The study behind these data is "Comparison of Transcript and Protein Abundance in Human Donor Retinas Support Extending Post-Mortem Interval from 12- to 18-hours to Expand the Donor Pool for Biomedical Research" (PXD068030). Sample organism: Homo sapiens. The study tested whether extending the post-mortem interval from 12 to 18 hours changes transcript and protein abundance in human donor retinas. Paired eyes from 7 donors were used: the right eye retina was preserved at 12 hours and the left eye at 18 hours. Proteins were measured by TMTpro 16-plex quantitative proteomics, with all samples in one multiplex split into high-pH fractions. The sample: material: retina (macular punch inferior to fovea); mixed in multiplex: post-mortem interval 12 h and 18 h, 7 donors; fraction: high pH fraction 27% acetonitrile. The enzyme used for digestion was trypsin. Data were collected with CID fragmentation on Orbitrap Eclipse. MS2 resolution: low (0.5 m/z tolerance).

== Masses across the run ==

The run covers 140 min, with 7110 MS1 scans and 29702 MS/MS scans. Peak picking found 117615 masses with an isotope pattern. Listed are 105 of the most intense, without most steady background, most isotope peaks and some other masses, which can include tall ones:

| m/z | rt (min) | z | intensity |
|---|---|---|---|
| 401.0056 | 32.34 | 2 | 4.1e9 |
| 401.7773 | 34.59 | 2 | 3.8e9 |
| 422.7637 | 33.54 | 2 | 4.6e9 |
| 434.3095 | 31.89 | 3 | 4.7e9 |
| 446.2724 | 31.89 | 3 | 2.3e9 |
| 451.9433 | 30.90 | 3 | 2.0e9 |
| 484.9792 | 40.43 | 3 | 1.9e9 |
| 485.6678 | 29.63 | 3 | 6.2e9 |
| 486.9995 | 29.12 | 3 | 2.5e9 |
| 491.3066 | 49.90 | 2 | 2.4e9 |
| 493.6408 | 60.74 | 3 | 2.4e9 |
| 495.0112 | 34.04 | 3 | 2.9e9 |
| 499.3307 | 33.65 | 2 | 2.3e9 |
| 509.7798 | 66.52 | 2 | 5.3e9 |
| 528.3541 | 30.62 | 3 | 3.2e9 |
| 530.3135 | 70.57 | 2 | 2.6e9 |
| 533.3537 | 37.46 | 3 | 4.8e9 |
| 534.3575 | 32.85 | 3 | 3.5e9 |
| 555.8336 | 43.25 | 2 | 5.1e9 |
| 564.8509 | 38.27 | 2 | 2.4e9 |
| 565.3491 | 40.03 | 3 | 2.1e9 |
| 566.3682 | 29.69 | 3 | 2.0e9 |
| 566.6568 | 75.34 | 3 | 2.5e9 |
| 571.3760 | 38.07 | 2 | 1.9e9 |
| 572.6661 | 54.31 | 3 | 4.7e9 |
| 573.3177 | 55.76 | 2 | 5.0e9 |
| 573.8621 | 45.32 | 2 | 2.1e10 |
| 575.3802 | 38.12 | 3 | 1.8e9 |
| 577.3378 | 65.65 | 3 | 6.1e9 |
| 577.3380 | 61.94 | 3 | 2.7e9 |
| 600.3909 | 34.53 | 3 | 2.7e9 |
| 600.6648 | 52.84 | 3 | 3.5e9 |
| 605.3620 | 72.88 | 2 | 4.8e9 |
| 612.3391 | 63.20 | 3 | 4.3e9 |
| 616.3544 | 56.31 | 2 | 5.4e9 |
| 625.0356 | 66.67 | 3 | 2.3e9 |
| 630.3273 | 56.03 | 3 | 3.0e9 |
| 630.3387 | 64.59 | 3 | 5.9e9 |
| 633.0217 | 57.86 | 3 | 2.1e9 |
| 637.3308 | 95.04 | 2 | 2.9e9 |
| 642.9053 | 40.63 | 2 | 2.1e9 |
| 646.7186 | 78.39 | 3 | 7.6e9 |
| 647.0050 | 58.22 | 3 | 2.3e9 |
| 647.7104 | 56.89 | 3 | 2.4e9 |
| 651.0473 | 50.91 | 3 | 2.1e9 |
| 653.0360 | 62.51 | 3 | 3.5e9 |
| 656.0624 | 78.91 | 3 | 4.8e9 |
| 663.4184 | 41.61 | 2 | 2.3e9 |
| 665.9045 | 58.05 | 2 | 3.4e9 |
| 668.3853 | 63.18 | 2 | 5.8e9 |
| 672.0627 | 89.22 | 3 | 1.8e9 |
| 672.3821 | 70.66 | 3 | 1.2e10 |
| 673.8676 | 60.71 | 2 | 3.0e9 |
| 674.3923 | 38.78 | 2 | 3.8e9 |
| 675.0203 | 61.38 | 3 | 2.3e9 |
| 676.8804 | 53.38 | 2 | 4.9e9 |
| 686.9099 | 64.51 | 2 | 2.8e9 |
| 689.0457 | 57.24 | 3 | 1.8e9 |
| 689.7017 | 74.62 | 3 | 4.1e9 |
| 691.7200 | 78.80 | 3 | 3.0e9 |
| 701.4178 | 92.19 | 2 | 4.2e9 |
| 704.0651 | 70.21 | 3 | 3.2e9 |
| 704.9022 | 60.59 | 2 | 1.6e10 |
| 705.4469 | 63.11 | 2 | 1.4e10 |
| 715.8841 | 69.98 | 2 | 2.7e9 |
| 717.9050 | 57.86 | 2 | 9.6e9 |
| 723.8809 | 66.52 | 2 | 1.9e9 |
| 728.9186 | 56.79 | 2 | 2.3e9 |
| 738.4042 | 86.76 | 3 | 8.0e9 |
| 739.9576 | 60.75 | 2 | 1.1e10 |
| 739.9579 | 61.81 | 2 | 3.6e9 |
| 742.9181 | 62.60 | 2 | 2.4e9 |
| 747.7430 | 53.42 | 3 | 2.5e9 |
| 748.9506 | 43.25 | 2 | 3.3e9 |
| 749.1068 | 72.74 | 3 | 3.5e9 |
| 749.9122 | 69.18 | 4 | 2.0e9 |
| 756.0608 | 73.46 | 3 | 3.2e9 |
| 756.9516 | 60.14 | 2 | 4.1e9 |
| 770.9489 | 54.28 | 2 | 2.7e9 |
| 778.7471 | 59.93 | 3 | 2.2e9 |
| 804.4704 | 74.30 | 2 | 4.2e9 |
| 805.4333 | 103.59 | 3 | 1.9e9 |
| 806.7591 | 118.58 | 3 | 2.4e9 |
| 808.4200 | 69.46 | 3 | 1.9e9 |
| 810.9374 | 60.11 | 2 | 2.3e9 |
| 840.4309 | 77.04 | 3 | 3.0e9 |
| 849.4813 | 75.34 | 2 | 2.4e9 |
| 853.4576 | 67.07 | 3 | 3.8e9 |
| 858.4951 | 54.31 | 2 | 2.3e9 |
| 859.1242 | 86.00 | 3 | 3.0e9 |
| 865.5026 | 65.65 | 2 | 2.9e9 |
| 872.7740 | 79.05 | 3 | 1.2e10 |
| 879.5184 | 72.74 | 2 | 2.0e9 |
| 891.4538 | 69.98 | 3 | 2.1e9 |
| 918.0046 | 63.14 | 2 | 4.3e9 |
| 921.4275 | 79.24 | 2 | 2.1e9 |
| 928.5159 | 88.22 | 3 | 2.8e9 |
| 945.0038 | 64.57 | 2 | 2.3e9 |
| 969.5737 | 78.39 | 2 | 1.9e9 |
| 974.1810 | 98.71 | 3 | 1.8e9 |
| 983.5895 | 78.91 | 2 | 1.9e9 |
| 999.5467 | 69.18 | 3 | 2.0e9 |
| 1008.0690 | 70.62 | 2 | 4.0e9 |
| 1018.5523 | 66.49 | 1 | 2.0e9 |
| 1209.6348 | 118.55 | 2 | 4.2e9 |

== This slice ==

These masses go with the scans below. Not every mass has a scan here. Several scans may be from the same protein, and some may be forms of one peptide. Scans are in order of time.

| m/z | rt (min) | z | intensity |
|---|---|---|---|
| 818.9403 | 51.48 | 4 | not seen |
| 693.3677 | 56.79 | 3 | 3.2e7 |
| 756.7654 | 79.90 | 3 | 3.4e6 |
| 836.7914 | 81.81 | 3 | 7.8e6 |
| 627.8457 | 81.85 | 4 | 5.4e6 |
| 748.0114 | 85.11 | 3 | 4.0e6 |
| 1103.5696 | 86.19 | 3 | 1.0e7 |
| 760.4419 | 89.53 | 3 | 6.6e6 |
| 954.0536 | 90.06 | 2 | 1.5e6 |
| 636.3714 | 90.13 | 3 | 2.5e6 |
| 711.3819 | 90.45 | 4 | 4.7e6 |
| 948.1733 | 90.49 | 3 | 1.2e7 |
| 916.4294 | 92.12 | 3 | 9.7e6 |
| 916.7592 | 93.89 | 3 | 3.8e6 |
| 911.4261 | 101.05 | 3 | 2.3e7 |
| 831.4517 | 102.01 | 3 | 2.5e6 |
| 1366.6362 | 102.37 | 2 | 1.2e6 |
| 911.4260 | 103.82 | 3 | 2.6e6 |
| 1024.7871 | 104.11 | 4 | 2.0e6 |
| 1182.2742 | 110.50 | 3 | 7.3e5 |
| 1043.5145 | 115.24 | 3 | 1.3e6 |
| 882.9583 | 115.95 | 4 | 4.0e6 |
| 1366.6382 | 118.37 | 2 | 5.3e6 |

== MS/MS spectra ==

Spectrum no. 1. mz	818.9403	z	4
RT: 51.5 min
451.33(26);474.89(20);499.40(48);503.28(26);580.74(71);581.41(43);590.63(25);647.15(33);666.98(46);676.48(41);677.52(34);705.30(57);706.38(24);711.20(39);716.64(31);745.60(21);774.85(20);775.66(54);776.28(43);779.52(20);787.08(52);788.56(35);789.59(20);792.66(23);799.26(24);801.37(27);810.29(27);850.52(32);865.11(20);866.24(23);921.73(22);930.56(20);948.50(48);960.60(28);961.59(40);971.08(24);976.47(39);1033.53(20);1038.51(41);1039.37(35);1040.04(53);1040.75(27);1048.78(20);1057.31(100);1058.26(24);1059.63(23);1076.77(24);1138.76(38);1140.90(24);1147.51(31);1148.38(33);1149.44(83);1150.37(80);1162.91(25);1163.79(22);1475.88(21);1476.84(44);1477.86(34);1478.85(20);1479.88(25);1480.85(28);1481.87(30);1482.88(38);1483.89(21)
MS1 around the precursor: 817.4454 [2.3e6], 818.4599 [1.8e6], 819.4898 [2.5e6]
Proposed sequence: (tmtpro)-YLTEHPDPNNENIVGYN(deam)NK(tmtpro)K(tmtpro)
Match confidence: moderate, 75%
Other candidates: none found
From: Pre-mRNA-processing-splicing factor 8 (PRPF8, Q6P2Q9), if the peptide is right
Fragment matches: y1 at 451.33, y3^2 at 499.40, y7^2 at 716.64, y13^2 at 1057.31, y13^3 at 705.30, b2 at 581.41, b5 at 948.50, b5^2 at 474.89, b7^2 at 580.74, b12^2 at 865.11, b13^2 at 921.73, b14^2 at 971.08, b17^2 at 1138.76, b5-18 at 930.56

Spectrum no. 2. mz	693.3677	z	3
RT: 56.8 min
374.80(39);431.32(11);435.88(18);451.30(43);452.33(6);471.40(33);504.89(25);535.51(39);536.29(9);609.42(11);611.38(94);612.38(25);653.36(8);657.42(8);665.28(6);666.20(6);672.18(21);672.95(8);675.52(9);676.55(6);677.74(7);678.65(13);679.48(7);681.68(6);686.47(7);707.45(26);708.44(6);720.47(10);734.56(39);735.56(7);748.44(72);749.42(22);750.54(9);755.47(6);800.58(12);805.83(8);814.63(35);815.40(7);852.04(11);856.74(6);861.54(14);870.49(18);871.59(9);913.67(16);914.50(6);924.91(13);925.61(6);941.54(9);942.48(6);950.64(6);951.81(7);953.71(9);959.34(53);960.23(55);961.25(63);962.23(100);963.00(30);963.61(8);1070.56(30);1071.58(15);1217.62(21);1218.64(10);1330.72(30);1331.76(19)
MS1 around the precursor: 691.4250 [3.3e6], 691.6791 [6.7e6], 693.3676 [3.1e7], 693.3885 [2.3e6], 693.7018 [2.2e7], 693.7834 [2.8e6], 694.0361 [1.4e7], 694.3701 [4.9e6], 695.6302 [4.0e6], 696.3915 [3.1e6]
Proposed sequence: (tmtpro)-ATTEYAEFLHC(cam)K(tmtpro)
Match confidence: very high, 99%
Other candidates: none found
From: Dynamin-1 (DNM1, Q05193)
Fragment matches: y1 at 451.30, y2 at 611.38, y3 at 748.44, y3^2 at 374.80, y4 at 861.54, y4^2 at 431.32, y5^2 at 504.89, y8^2 at 686.47, y11^2 at 852.04, b4 at 707.45, b5 at 870.49, b5^2 at 435.88, b6 at 941.54, b6^2 at 471.40, b7 at 1070.56, b7^2 at 535.51, b8 at 1217.62, b8^2 at 609.42, b9 at 1330.72, b10^2 at 734.56, b11^2 at 814.63, y1 13C at 452.33, y2 13C at 612.38, b4 13C at 708.44, y3 13C at 749.42, b5 13C at 871.59, b6 13C at 942.48, b7 13C at 1071.58, b8 13C at 1218.64, b9 13C at 1331.76

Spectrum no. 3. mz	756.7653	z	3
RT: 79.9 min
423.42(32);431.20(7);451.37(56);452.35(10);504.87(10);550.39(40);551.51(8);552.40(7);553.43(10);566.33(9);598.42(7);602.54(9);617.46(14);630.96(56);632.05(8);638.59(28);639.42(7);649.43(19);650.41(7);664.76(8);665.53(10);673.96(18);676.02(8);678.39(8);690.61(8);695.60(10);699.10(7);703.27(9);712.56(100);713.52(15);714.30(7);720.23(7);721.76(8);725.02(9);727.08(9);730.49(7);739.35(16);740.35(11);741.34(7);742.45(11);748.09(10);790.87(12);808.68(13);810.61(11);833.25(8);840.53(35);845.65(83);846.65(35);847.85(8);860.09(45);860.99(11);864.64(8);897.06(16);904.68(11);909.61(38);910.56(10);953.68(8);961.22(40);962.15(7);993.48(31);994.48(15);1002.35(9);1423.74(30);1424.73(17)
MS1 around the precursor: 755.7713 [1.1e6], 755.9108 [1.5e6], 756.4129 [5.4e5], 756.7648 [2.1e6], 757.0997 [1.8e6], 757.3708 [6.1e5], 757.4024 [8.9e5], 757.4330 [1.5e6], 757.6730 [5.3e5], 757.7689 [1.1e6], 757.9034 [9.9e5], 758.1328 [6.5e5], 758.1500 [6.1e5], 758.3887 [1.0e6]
Proposed sequence: (tmtpro)-MIDEAEPLGYPVVVK(tmtpro)
Match confidence: very high, 99%
Other candidates: none found
From: N-acetylaspartylglutamate synthase A (RIMKLA, Q8IXN7)
Fragment matches: y1 at 451.37, y2 at 550.39, y3 at 649.43, y5 at 845.65, y5^2 at 423.42, y6^2 at 504.87, y9^2 at 638.59, b5 at 864.64, b6 at 993.48, b8^2 at 602.54, b9^2 at 630.96, b10 at 1423.74, b10^2 at 712.56, b12^2 at 810.61, b13^2 at 860.09, b14^2 at 909.61, y4-18 at 730.49, y10^2 or b10-18^2 at 703.27, y1 13C at 452.35, y2 13C at 551.51, y3 13C at 650.41, y5 13C at 846.65, b6 13C at 994.48, b10 13C at 1424.73

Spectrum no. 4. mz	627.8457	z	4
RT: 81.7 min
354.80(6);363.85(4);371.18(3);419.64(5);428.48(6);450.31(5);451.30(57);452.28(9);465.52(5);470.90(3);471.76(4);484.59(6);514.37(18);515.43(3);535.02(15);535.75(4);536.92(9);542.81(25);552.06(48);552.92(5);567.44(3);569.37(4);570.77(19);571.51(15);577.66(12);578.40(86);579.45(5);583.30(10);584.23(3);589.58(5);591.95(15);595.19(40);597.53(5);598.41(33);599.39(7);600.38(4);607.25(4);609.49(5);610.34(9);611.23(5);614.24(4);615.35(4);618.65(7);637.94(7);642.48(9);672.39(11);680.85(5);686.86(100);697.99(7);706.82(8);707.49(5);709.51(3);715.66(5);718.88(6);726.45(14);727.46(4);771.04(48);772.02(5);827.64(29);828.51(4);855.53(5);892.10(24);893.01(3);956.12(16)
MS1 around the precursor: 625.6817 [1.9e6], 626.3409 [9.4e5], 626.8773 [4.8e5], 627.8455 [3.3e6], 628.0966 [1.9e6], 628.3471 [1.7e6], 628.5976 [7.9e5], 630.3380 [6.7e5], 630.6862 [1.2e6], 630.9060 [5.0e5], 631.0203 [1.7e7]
Proposed sequence: (tmtpro)-HAQAVEELTEQLEQFK(tmtpro)
Match confidence: very high, 99%
Other candidates: none found
From: Myosin-11 (MYH11, P35749)
Fragment matches: y1 at 451.30, y2 at 598.41, y3 at 726.45, y4 at 855.53, b8^2 at 591.95, b9^2 at 642.48, b10^2 at 706.82, b11^2 at 771.04, b12^2 at 827.64, b13^2 at 892.10, b14^2 at 956.12, b8-17^2 or b8-18^2 at 583.30, y1 13C at 452.28, y2 13C at 599.39, y3 13C at 727.46

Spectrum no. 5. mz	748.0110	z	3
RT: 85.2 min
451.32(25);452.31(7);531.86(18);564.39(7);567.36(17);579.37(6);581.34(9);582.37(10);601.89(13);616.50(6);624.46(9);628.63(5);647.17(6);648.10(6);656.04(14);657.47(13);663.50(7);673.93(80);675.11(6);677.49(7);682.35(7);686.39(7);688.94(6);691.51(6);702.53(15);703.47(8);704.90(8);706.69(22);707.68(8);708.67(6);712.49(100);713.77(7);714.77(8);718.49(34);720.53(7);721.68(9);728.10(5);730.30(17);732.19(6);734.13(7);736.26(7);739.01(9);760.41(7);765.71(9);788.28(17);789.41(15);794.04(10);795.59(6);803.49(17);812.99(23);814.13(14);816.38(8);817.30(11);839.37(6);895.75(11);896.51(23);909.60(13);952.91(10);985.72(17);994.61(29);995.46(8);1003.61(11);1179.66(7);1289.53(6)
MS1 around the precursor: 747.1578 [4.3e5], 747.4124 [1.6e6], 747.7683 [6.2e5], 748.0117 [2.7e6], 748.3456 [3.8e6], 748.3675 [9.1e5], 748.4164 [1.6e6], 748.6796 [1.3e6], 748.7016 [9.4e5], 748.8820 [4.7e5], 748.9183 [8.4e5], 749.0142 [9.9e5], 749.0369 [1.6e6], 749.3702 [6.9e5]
Proposed sequence: (tmtpro)-YYDMNAANVGWNNSTFA
Match confidence: low, 60%
Other candidates: none found
From: Macrophage migration inhibitory factor (MIF, P14174), if the peptide is right
Fragment matches: y7 at 839.37, y8 at 896.51, b8^2 at 624.46, b9^2 at 673.93, b10^2 at 702.53, b11^2 at 795.59, b13^2 at 909.60, b14^2 at 952.91, b15^2 at 1003.61, b15-18^2 at 994.61, a3 at 718.49

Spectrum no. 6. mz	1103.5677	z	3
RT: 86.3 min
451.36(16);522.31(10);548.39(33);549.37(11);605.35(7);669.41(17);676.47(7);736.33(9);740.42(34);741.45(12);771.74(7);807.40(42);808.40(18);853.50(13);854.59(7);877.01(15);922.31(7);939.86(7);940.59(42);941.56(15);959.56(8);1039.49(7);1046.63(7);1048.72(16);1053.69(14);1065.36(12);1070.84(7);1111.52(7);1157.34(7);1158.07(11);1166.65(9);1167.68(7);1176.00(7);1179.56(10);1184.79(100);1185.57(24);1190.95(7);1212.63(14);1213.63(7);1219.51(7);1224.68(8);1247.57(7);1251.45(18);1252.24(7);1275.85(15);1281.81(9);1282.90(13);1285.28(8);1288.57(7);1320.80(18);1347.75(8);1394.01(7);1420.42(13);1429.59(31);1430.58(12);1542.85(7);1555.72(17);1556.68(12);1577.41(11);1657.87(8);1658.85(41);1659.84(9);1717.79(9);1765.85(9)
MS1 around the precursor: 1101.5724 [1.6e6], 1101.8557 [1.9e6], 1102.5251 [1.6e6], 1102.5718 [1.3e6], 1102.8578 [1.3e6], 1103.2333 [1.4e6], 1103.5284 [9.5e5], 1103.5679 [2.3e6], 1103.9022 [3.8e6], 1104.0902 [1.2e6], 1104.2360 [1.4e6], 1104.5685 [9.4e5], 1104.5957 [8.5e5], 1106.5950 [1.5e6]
Proposed sequence: (tmtpro)-QDSTAPSSTSSSDPILDFNISLAM(ox)AK(tmtpro) isolated at M+1
Match confidence: very high, 99%
Other candidates: none found
From: Na(+)/H(+) exchange regulatory cofactor NHE-RF1 (NHERF1, O14745)
Fragment matches: y1 at 451.36, y2 at 522.31, y3 at 669.41, y4 at 740.42, y5 at 853.50, y6 at 940.59, y7 at 1053.69, y11 at 1542.85, y13^2 at 877.01, y17^2 at 1065.36, y21^2 at 1251.45, b2 at 548.39, b4 at 736.33, b5 at 807.40, b9 at 1179.56, b13 at 1555.72, b15 at 1765.85, b16^2 at 939.86, b20^2 at 1184.79, b22-18^2 at 1275.85, b25-18^2 at 1420.42, b25^2 or y10 at 1429.59, b2 13C at 549.37, y4 13C at 741.45, b5 13C at 808.40, y5 13C at 854.59, y6 13C at 941.56, b13 13C at 1556.68

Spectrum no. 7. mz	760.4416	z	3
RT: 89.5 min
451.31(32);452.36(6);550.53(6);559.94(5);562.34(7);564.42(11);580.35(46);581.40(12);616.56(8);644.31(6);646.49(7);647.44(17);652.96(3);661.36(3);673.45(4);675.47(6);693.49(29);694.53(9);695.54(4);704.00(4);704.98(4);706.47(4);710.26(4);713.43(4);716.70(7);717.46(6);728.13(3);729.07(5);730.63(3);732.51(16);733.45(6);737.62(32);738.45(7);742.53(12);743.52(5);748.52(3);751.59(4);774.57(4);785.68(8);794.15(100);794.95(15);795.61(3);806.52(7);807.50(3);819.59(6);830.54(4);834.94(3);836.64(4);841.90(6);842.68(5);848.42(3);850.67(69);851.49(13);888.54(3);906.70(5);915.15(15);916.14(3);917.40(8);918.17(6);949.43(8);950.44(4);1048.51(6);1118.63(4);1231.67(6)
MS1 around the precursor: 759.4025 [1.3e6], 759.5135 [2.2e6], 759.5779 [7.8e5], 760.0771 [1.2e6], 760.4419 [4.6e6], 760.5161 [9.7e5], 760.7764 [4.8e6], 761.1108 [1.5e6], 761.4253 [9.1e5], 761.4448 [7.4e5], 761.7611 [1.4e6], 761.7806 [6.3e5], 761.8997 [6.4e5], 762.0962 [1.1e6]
Proposed sequence: (tmtpro)-INEINTEINQLIEK(tmtpro)
Match confidence: very high, 99%
Other candidates: none found
From: Intraflagellar transport protein 81 homolog (IFT81, Q8WYA0)
Fragment matches: y1 at 451.31, y2 at 580.35, y3 at 693.49, y4 at 806.52, y6 at 1048.51, b3 at 661.36, b4 at 774.57, b5 at 888.54, b7 at 1118.63, b8 at 1231.67, b10^2 at 737.62, b11^2 at 794.15, b12^2 at 850.67, b13^2 at 915.15, y2-18 at 562.34, y3-18 at 675.47, b3-17 at 644.31, y1 13C at 452.36, y3 13C at 694.53, y4 13C at 807.50

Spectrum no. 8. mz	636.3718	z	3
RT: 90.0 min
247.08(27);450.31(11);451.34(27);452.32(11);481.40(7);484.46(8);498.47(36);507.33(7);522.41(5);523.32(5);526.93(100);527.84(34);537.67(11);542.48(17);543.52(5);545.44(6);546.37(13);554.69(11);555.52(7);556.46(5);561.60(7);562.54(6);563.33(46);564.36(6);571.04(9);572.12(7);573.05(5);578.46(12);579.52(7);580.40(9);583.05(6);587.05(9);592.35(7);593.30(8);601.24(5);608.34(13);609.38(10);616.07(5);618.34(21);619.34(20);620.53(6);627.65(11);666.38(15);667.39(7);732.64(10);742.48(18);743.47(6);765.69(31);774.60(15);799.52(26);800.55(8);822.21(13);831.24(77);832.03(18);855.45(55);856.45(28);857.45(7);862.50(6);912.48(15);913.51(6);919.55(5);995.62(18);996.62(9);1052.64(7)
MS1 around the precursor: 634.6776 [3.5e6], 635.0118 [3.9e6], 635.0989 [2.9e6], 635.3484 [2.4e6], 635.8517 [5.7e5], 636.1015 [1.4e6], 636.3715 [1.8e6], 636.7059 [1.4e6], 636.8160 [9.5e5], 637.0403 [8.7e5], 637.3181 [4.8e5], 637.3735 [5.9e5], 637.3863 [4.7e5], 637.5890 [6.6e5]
Proposed sequence: (tmtpro)-VAAPVGPVGPTPTVLPM
Match confidence: high, 90%
Other candidates: none found
From: Splicing factor 3B subunit 2 (SF3B2, Q13435)
Fragment matches: y2 at 247.08, y8 at 855.45, y9 at 912.48, b3 at 546.37, b5 at 742.48, b6 at 799.52, b8 at 995.62, b8^2 at 498.47, b9 at 1052.64, b9^2 at 526.93, b14^2 at 774.60, b15^2 at 831.24, b14-18^2 at 765.69, b15-18^2 at 822.21, b5 13C at 743.47, b6 13C at 800.55, y8 13C at 856.45, y9 13C at 913.51, b8 13C at 996.62

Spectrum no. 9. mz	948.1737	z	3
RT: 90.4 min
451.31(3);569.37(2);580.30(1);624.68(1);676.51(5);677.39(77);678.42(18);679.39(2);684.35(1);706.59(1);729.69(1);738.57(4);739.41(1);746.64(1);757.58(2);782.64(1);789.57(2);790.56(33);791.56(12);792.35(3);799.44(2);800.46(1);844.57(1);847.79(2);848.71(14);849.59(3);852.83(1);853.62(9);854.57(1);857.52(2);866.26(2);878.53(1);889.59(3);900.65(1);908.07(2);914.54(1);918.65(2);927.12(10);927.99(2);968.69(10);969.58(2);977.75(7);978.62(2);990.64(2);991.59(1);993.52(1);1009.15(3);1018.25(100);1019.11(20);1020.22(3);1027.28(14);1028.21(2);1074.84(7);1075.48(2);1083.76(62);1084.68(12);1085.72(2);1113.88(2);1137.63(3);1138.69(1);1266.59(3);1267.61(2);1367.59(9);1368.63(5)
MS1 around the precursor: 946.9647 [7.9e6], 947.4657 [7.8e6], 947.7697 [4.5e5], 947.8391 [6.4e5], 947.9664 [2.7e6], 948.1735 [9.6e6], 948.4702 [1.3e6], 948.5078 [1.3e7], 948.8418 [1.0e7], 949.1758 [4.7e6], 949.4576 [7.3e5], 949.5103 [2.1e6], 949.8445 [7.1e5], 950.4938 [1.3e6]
Proposed sequence: (tmtpro)-IEEAMDGSETPQLFTVLPEK(tmtpro)
Match confidence: very high, 99%
Other candidates: none found
From: Splicing factor 3B subunit 2 (SF3B2, Q13435)
Fragment matches: y1 at 451.31, y3 at 677.39, y4 at 790.56, y5 at 889.59, y6 at 990.64, y10^2 at 738.57, b3 at 676.51, b9 at 1266.59, b10 at 1367.59, b14^2 at 927.12, b15^2 at 977.75, b16^2 at 1027.28, b17^2 at 1083.76, b15-18^2 at 968.69, b16-18^2 at 1018.25, y12^2 or b13^2 at 853.62, y3 13C at 678.42, y4 13C at 791.56, y6 13C at 991.59, b9 13C at 1267.61, b10 13C at 1368.63

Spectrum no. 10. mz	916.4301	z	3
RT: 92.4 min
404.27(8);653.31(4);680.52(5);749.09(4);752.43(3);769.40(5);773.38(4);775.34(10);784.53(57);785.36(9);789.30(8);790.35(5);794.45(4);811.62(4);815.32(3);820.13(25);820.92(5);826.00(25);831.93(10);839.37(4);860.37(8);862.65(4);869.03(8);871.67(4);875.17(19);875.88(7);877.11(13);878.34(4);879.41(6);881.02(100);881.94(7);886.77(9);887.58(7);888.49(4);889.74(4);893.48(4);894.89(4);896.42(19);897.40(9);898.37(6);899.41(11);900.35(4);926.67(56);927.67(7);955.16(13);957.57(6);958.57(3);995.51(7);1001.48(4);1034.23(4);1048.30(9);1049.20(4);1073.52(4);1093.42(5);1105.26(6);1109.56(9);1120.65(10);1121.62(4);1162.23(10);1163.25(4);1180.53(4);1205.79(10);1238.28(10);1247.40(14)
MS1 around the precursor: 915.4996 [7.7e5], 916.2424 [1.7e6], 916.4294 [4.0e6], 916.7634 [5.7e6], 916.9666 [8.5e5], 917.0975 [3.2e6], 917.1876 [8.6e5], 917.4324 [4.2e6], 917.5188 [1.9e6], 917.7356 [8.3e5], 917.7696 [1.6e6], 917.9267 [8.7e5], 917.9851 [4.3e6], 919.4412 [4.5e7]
Proposed sequence: (tmtpro)-VYINYYDM(ox)NAANVGWNNSTFA
Match confidence: high, 90%
Other candidates: none found
From: Macrophage migration inhibitory factor (MIF, P14174)
Fragment matches: y6 at 653.31, y7 at 839.37, y8 at 896.42, y9 at 995.51, y10 at 1109.56, y11 at 1180.53, b1 at 404.27, b3 at 680.52, b4 at 794.45, b5 at 957.57, b6 at 1120.65, b10^2 at 784.53, b11^2 at 820.13, b12^2 at 877.11, b13^2 at 926.67, b14^2 at 955.16, b15^2 at 1048.30, b16^2 at 1105.26, b17^2 at 1162.23, b18^2 at 1205.79, y8-17 at 879.41, b19-18^2 at 1247.40, y8 13C at 897.40, b5 13C at 958.57, b6 13C at 1121.62

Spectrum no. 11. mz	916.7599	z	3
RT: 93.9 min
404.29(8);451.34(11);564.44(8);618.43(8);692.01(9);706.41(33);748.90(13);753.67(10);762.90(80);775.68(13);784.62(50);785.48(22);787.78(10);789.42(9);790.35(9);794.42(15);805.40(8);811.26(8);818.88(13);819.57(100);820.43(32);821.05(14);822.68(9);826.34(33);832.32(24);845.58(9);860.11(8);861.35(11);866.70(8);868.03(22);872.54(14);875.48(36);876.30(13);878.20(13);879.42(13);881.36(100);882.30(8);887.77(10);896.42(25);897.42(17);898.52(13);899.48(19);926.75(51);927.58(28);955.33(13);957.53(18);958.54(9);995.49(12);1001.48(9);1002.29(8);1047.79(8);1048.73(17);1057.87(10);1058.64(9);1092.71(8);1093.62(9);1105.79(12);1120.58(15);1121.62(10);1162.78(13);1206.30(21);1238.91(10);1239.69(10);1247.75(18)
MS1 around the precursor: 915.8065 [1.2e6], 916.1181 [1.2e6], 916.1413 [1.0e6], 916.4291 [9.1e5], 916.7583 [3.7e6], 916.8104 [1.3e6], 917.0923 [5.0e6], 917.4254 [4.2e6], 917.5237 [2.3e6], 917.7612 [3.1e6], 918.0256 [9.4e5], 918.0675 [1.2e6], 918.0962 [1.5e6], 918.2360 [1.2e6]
Proposed sequence: (tmtpro)-VYINYYDM(ox)NAAN(deam)VGWNNSTFA
Match confidence: low, 45%
Other candidates: (tmtpro)-VYINYYDM(ox)N(deam)AANVGWNNSTFA - very low, 30%
From: Macrophage migration inhibitory factor (MIF, P14174), if the peptide is right
Fragment matches, assuming the first: y8 at 896.42, y9 at 995.49, b1 at 404.29, b4 at 794.42, b5 at 957.53, b6 at 1120.58, b10^2 at 784.62, b11^2 at 819.57, b13^2 at 926.75, b15^2 at 1048.73, b16^2 at 1105.79, b17^2 at 1162.78, b18^2 at 1206.30, b19-18^2 at 1247.75, y8 13C at 897.42, b5 13C at 958.54, b6 13C at 1121.62

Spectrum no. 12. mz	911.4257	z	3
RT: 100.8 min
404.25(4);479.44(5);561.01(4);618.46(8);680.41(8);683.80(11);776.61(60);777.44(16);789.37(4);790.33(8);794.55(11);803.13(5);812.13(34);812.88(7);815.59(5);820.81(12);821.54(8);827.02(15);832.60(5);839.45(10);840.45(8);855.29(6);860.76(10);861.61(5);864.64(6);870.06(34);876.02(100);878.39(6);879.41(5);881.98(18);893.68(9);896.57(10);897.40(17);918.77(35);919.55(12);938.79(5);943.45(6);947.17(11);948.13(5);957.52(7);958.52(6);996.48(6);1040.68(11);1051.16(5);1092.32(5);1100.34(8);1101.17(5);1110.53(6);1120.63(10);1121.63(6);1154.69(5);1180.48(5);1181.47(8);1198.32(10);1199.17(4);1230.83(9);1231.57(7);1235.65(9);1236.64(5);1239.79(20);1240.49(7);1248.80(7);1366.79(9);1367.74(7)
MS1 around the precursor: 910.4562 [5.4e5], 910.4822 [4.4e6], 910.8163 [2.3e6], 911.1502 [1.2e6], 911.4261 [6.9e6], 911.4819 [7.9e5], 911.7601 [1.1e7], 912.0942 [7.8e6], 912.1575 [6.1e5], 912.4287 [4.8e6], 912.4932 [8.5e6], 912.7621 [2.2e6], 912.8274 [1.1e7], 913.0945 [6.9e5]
Proposed sequence: (tmtpro)-VYINYYDMNAANVGWN(deam)NSTFA
Match confidence: very low, 35%
Other candidates: (tmtpro)-VYINYYDMNAANVGWNN(deam)STFA - very low, 35%; (tmtpro)-VYINYYDMNAAN(deam)VGWNNSTFA - very low, 15%; (tmtpro)-VYINYYDMN(deam)AANVGWNNSTFA - very low, 5%
From: Macrophage migration inhibitory factor (MIF, P14174)
Fragment matches, assuming the first: y8 at 897.40, y9 at 996.48, y10 at 1110.53, y11 at 1181.47, b1 at 404.25, b3 at 680.41, b4 at 794.55, b5 at 957.52, b6 at 1120.63, b7 at 1235.65, b10^2 at 776.61, b11^2 at 812.13, b13^2 at 918.77, b14^2 at 947.17, b17^2 at 1154.69, b18^2 at 1198.32, b19^2 at 1248.80, b19-18^2 at 1239.79, b8 or y13 at 1366.79, b6 13C at 1121.63, b7 13C at 1236.64

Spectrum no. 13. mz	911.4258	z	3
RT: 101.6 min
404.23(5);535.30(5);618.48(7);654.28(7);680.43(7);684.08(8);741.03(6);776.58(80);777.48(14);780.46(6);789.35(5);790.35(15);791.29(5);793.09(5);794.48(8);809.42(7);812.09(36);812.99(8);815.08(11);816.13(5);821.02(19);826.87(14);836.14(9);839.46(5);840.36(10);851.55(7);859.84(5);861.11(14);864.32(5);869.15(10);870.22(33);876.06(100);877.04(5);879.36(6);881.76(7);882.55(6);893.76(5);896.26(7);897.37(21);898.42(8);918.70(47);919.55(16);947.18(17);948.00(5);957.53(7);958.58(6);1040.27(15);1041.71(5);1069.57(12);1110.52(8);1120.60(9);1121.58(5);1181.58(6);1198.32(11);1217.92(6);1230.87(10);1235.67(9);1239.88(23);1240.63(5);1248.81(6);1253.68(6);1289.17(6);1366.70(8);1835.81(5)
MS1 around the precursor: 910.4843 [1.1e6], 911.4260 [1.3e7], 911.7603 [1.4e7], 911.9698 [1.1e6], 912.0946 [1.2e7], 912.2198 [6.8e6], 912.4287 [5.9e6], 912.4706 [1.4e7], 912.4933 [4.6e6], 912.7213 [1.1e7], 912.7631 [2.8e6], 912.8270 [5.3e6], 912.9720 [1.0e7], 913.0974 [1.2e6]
Proposed sequence: (tmtpro)-VYINYYDMNAANVGWNN(deam)STFA
Match confidence: low, 50%
Other candidates: (tmtpro)-VYINYYDMNAANVGWN(deam)NSTFA - low, 45%
From: Macrophage migration inhibitory factor (MIF, P14174)
Fragment matches, assuming the first: y6 at 654.28, y7 at 840.36, y8 at 897.37, y10 at 1110.52, y11 at 1181.58, b1 at 404.23, b3 at 680.43, b4 at 794.48, b5 at 957.53, b6 at 1120.60, b7 at 1235.67, b10^2 at 776.58, b11^2 at 812.09, b12^2 at 869.15, b13 at 1835.81, b13^2 at 918.70, b14^2 at 947.18, b15^2 at 1040.27, b18^2 at 1198.32, b19^2 at 1248.81, b19-18^2 at 1239.88, b8 or y13 at 1366.70, y8 13C at 898.42, b5 13C at 958.58, b6 13C at 1121.58

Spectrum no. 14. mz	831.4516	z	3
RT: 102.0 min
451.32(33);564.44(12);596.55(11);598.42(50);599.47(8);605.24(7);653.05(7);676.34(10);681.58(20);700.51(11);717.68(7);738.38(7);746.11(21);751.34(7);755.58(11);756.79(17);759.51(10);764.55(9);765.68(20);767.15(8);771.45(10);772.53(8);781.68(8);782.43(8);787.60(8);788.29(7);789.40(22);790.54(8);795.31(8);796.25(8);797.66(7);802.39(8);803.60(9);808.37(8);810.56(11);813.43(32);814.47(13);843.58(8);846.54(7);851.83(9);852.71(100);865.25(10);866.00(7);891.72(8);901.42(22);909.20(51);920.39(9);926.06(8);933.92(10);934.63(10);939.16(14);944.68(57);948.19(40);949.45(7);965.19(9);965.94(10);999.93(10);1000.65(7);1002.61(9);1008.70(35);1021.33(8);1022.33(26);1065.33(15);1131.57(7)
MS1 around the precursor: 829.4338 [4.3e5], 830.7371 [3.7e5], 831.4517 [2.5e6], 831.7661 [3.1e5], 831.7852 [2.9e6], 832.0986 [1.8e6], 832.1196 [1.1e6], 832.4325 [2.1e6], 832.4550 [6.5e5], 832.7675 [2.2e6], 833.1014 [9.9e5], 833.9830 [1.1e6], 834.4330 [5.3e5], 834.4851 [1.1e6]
Proposed sequence: TDM(ox)IQALGGVEGILEHTLFK(tmtpro)
Match confidence: very high, 99%
Other candidates: none found
From: Pre-mRNA-processing-splicing factor 8 (PRPF8, Q6P2Q9)
Fragment matches: y1 at 451.32, y2 at 598.42, y5 at 949.45, y7^2 at 596.55, y8^2 at 653.05, y9^2 at 681.58, y10^2 at 746.11, y13^2 at 852.71, y14^2 at 909.20, y15^2 at 944.68, y16^2 at 1008.70, y17^2 at 1065.33, b5 at 605.24, b6 at 676.34, b7 at 789.40, b8 at 846.54, b10 at 1002.61, b11 at 1131.57, b17^2 at 891.72, b18^2 at 948.19, y13-18^2 at 843.58, b7-18 at 771.45, b18-18^2 at 939.16, y2 13C at 599.47, b7 13C at 790.54

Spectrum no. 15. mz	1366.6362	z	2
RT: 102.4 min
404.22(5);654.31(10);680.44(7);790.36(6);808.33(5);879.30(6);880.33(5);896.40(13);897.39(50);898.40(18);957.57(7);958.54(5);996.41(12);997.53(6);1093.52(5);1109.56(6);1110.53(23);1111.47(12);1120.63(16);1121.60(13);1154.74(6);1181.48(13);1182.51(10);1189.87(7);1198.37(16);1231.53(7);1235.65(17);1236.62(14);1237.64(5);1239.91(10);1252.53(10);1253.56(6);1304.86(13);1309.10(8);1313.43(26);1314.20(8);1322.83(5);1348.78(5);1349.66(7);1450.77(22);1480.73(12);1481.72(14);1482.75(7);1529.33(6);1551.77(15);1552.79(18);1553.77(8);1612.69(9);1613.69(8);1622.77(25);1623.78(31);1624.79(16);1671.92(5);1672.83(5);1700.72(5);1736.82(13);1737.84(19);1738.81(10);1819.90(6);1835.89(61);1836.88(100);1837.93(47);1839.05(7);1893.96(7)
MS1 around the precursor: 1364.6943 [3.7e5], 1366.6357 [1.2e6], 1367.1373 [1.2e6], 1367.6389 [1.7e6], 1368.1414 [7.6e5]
Proposed sequence: (tmtpro)-VYINYYDMNAANVGWN(deam)NSTFA
Match confidence: low, 45%
Other candidates: (tmtpro)-VYINYYDMNAANVGWNN(deam)STFA - very low, 35%; (tmtpro)-VYINYYDMNAAN(deam)VGWNNSTFA - very low, 10%
From: Macrophage migration inhibitory factor (MIF, P14174)
Fragment matches, assuming the first: y6 at 654.31, y8 at 897.39, y9 at 996.41, y10 at 1110.53, y11 at 1181.48, y12 at 1252.53, y15 at 1612.69, b1 at 404.22, b3 at 680.44, b5 at 957.57, b6 at 1120.63, b7 at 1235.65, b9 at 1480.73, b10 at 1551.77, b11 at 1622.77, b12 at 1736.82, b13 at 1835.89, y8-18 at 879.30, y10-17 at 1093.52, b8-17 at 1349.66, y8 13C at 898.40, b5 13C at 958.54, y9 13C at 997.53, y10 13C at 1111.47, b6 13C at 1121.60, y11 13C at 1182.51, b7 13C at 1236.62, y12 13C at 1253.56, b9 13C at 1481.72, b10 13C at 1552.79, y15 13C at 1613.69, b11 13C at 1623.78

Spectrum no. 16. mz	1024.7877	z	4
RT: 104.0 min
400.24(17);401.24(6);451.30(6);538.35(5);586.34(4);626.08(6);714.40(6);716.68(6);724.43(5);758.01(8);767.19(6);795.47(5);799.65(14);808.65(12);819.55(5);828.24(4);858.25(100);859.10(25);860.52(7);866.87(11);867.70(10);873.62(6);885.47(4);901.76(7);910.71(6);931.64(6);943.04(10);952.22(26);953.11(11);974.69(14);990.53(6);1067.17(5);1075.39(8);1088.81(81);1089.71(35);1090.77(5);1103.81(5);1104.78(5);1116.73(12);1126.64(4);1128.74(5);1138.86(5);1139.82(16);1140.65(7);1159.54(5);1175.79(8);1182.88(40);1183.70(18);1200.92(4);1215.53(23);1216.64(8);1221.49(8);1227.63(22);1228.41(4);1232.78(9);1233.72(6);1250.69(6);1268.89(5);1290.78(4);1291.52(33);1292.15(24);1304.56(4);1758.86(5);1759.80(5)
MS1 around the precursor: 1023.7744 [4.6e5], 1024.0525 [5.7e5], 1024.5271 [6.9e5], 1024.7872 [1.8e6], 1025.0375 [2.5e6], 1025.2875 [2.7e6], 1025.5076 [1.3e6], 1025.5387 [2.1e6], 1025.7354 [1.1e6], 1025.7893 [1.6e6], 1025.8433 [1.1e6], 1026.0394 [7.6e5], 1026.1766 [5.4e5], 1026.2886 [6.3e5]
Proposed sequence: (tmtpro)-EALSIIGDINTTTVSTPMPPPVDDSWLQVQSVPAGR
Match confidence: high, 90%
Other candidates: none found
From: Dynamin-1 (DNM1, Q05193)
Fragment matches: y4 at 400.24, y6 at 586.34, y7 at 714.40, y18^2 at 974.69, y20^2 at 1088.81, y22^2 at 1182.88, b6 at 931.64, b8 at 1103.81, y8-18 at 795.47, y4 13C at 401.24

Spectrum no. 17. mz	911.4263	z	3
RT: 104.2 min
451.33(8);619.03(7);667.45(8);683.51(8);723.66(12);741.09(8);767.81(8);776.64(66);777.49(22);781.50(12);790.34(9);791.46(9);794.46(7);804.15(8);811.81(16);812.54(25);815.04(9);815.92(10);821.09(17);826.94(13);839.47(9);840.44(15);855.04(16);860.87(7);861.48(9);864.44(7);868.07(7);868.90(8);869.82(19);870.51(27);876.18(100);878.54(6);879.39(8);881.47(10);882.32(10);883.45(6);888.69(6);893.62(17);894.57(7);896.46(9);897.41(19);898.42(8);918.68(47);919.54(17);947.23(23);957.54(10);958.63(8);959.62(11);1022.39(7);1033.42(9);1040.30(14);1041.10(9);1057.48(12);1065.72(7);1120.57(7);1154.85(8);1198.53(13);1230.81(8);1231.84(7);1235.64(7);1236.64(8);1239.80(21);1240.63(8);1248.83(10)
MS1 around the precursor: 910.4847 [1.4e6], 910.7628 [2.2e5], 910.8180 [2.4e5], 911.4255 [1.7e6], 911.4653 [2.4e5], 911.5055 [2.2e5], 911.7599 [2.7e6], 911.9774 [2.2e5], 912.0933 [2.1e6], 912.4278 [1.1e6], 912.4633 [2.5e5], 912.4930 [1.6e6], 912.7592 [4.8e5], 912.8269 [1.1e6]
Proposed sequence: (tmtpro)-VYINYYDMNAANVGWNN(deam)STFA
Match confidence: very low, 35%
Other candidates: (tmtpro)-VYINYYDMNAANVGWN(deam)NSTFA - very low, 35%; (tmtpro)-VYINYYDMNAAN(deam)VGWNNSTFA - very low, 10%; (tmtpro)-VYINYYDMN(deam)AANVGWNNSTFA - very low, 5%
From: Macrophage migration inhibitory factor (MIF, P14174)
Fragment matches, assuming the first: y7 at 840.44, y8 at 897.41, b4 at 794.46, b5 at 957.54, b6 at 1120.57, b7 at 1235.64, b10^2 at 776.64, b11^2 at 811.81, b12^2 at 868.90, b13^2 at 918.68, b14^2 at 947.23, b15^2 at 1040.30, b18^2 at 1198.53, b19^2 at 1248.83, b19-18^2 at 1239.80, y8 13C at 898.42

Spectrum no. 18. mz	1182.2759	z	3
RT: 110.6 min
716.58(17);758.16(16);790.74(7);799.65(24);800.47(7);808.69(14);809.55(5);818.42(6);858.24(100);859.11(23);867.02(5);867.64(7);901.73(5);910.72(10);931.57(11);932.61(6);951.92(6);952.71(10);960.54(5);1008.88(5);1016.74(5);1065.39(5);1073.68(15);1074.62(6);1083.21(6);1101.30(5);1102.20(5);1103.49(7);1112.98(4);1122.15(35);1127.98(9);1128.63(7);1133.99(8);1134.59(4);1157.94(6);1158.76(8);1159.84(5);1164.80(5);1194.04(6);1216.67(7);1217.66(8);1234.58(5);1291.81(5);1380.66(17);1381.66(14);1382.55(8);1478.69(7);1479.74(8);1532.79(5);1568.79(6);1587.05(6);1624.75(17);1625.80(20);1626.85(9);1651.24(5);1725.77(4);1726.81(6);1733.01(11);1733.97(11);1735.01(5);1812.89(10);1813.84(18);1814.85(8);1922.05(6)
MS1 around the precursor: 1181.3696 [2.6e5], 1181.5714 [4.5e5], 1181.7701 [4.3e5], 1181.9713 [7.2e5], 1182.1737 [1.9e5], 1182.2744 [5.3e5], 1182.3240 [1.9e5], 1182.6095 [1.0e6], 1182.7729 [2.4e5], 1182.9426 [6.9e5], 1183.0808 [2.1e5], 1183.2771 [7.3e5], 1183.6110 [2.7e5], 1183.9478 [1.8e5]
Proposed sequence: (tmtpro)-EALSIIGDINTTTVSTPM(ox)PPPVDDSWLQVQ
Match confidence: moderate, 80%
Other candidates: (tmtpro)-EALSIIGDINTTTVSTP(ox)MPPPVDDSWLQVQ - very low, 10%
From: Dynamin-1 (DNM1, Q05193)
Fragment matches, assuming the first: y12 at 1380.66, y14 at 1624.75, y15 at 1725.77, y16 at 1812.89, b5 at 818.42, b6 at 931.57, b8 at 1103.49, b9 at 1216.67, b11^2 at 716.58, b12 at 1532.79, b14 at 1733.01, b15^2 at 910.72, b18^2 at 1083.21, b6 13C at 932.61, y12 13C at 1381.66, y14 13C at 1625.80, b14 13C at 1733.97

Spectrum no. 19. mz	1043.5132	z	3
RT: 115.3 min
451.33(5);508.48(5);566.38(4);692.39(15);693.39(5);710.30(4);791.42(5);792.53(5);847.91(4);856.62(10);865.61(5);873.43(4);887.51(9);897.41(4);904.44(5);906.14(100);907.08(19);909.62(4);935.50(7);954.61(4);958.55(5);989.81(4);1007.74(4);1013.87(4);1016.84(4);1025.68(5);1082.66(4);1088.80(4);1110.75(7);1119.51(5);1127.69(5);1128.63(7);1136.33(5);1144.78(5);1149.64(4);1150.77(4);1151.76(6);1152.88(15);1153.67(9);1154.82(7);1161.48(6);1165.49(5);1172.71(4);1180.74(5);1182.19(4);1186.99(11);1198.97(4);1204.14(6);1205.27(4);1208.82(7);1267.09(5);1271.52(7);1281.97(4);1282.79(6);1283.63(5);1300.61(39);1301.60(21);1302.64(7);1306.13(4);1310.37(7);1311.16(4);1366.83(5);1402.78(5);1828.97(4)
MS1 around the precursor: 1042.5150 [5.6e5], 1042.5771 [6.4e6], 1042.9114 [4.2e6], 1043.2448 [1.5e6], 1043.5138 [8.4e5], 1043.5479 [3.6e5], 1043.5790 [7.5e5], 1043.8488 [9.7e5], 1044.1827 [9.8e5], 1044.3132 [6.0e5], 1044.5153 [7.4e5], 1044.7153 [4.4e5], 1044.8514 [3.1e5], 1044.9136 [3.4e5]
Proposed sequence: (tmtpro)-GSPELVAGLC(cam)NPETVPTDFAQMLQSY
Match confidence: low, 60%
Other candidates: none found
From: Polyamine-transporting ATPase 13A2 (ATP13A2, Q9NQ11), if the peptide is right
Fragment matches: y11 at 1300.61, b6 at 887.51, b7 at 958.55, b9 at 1128.63, b11 at 1402.78, b14^2 at 865.61, b15 at 1828.97, b20^2 at 1180.74, b22^2 at 1310.37, b23^2 at 1366.83, b14-18^2 at 856.62, b15-18^2 at 906.14, y11 13C at 1301.60

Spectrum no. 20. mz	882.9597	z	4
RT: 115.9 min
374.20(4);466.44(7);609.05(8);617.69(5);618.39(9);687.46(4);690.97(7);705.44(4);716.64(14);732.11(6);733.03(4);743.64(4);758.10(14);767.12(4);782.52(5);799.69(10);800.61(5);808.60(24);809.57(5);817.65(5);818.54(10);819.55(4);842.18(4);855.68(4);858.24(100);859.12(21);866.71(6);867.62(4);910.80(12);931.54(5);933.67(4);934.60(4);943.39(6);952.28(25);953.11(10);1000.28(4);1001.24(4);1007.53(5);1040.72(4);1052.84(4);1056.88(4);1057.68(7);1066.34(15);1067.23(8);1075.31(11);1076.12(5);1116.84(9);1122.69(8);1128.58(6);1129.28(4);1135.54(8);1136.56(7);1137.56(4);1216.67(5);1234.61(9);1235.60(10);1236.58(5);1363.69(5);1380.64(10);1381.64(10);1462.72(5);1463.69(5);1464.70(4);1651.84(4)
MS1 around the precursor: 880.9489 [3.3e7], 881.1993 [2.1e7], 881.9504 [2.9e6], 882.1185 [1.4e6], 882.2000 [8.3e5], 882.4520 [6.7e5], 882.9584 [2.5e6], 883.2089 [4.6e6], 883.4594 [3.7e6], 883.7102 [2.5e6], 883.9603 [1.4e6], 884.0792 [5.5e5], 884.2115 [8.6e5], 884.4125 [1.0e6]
Proposed sequence: (tmtpro)-EALSIIGDINTTTVSTPMPPPVDDSWLQVQ
Match confidence: low, 60%
Other candidates: none found
From: Dynamin-1 (DNM1, Q05193), if the peptide is right
Fragment matches: y3 at 374.20, y12 at 1380.64, b3 at 618.39, b4 at 705.44, b5 at 818.54, b6 at 931.54, b9 at 1216.67, b9^2 at 609.05, b11^2 at 716.64, b15^2 at 910.80, b18^2 at 1075.31, y12-17 at 1363.69, b4-18 at 687.46, b16-18^2 at 952.28, b18-18^2 at 1066.34, b14-18^2 or y7-17 at 858.24, b5 13C at 819.55, y12 13C at 1381.64

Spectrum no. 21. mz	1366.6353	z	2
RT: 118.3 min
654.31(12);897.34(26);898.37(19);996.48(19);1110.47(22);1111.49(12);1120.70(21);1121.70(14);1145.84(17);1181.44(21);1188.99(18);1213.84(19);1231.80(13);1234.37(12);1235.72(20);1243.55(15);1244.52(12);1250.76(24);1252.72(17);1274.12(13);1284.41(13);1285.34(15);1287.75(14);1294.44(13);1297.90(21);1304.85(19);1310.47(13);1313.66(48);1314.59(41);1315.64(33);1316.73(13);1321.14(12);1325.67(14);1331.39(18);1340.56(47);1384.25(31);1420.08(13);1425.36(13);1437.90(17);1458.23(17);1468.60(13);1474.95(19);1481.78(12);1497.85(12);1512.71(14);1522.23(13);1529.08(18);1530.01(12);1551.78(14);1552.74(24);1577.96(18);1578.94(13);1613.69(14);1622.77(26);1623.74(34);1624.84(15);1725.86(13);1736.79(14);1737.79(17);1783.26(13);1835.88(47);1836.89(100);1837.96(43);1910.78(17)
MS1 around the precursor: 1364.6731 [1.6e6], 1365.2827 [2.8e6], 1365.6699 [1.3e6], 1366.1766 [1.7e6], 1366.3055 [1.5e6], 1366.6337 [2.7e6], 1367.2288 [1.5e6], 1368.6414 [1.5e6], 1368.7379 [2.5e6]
Proposed sequence: (tmtpro)-VYINYYDMNAANVGWNN(deam)STFA
Match confidence: low, 40%
Other candidates: (tmtpro)-VYINYYDMNAANVGWN(deam)NSTFA - very low, 35%
From: Macrophage migration inhibitory factor (MIF, P14174), if the peptide is right
Fragment matches, assuming the first: y6 at 654.31, y8 at 897.34, y9 at 996.48, y10 at 1110.47, y11 at 1181.44, b6 at 1120.70, b7 at 1235.72, b10 at 1551.78, b11 at 1622.77, b12 at 1736.79, b13 at 1835.88, y10 13C at 1111.49, b6 13C at 1121.70, b12 13C at 1737.79

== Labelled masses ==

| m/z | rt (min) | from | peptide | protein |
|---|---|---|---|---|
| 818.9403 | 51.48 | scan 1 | (tmtpro)-YLTEHPDPNNENIVGYN(deam)NK(tmtpro)K(tmtpro) (uncertain) | PRPF8, if the peptide is right |
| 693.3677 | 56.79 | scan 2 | (tmtpro)-ATTEYAEFLHC(cam)K(tmtpro) | DNM1 |
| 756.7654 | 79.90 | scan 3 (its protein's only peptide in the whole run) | (tmtpro)-MIDEAEPLGYPVVVK(tmtpro) | RIMKLA (rests on one peptide) |
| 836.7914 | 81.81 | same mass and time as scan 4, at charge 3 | (tmtpro)-HAQAVEELTEQLEQFK(tmtpro) | MYH11 |
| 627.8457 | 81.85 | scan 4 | (tmtpro)-HAQAVEELTEQLEQFK(tmtpro) | MYH11 |
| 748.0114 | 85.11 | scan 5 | (tmtpro)-YYDMNAANVGWNNSTFA (uncertain) | MIF, if the peptide is right |
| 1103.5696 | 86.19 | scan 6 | (tmtpro)-QDSTAPSSTSSSDPILDFNISLAM(ox)AK(tmtpro) isolated at M+1 | NHERF1 |
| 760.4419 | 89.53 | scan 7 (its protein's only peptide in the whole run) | (tmtpro)-INEINTEINQLIEK(tmtpro) | IFT81 (rests on one peptide) |
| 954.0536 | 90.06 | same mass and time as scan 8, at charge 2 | (tmtpro)-VAAPVGPVGPTPTVLPM | SF3B2 |
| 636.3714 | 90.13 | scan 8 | (tmtpro)-VAAPVGPVGPTPTVLPM | SF3B2 |
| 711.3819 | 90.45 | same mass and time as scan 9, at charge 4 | (tmtpro)-IEEAMDGSETPQLFTVLPEK(tmtpro) | SF3B2 |
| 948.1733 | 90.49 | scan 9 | (tmtpro)-IEEAMDGSETPQLFTVLPEK(tmtpro) | SF3B2 |
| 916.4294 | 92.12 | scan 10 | (tmtpro)-VYINYYDM(ox)NAANVGWNNSTFA | MIF |
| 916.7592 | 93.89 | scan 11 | (tmtpro)-VYINYYDM(ox)NAAN(deam)VGWNNSTFA (only a guess) | MIF, if the peptide is right |
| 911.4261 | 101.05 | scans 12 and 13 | (tmtpro)-VYINYYDMNAANVGWNN(deam)STFA (site uncertain) | MIF |
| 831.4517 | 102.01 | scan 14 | TDM(ox)IQALGGVEGILEHTLFK(tmtpro) | PRPF8 |
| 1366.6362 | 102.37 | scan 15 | (tmtpro)-VYINYYDMNAANVGWN(deam)NSTFA (site uncertain) | MIF |
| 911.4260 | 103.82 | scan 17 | (tmtpro)-VYINYYDMNAANVGWNN(deam)STFA (site uncertain) | MIF |
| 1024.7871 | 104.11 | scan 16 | (tmtpro)-EALSIIGDINTTTVSTPMPPPVDDSWLQVQSVPAGR | DNM1 |
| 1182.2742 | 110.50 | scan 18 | (tmtpro)-EALSIIGDINTTTVSTPM(ox)PPPVDDSWLQVQ (site uncertain) | DNM1 |
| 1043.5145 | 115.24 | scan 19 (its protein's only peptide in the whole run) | (tmtpro)-GSPELVAGLC(cam)NPETVPTDFAQMLQSY (uncertain) | ATP13A2, if the peptide is right (rests on one peptide) |
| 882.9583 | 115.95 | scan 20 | (tmtpro)-EALSIIGDINTTTVSTPMPPPVDDSWLQVQ (uncertain) | DNM1, if the peptide is right |
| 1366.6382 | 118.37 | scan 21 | (tmtpro)-VYINYYDMNAANVGWNN(deam)STFA (only a guess) | MIF, if the peptide is right |

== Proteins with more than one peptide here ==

- Scans 2, 16 and 18: 3 peptides of Dynamin-1 (DNM1, Q05193). These scans cover residues 76-87 and 737-772 of its 864 residues. Scan 20 may belong here too.
- Scans 8 and 9: 2 peptides of Splicing factor 3B subunit 2 (SF3B2, Q13435). These scans cover residues 223-239 and 771-790 of its 895 residues.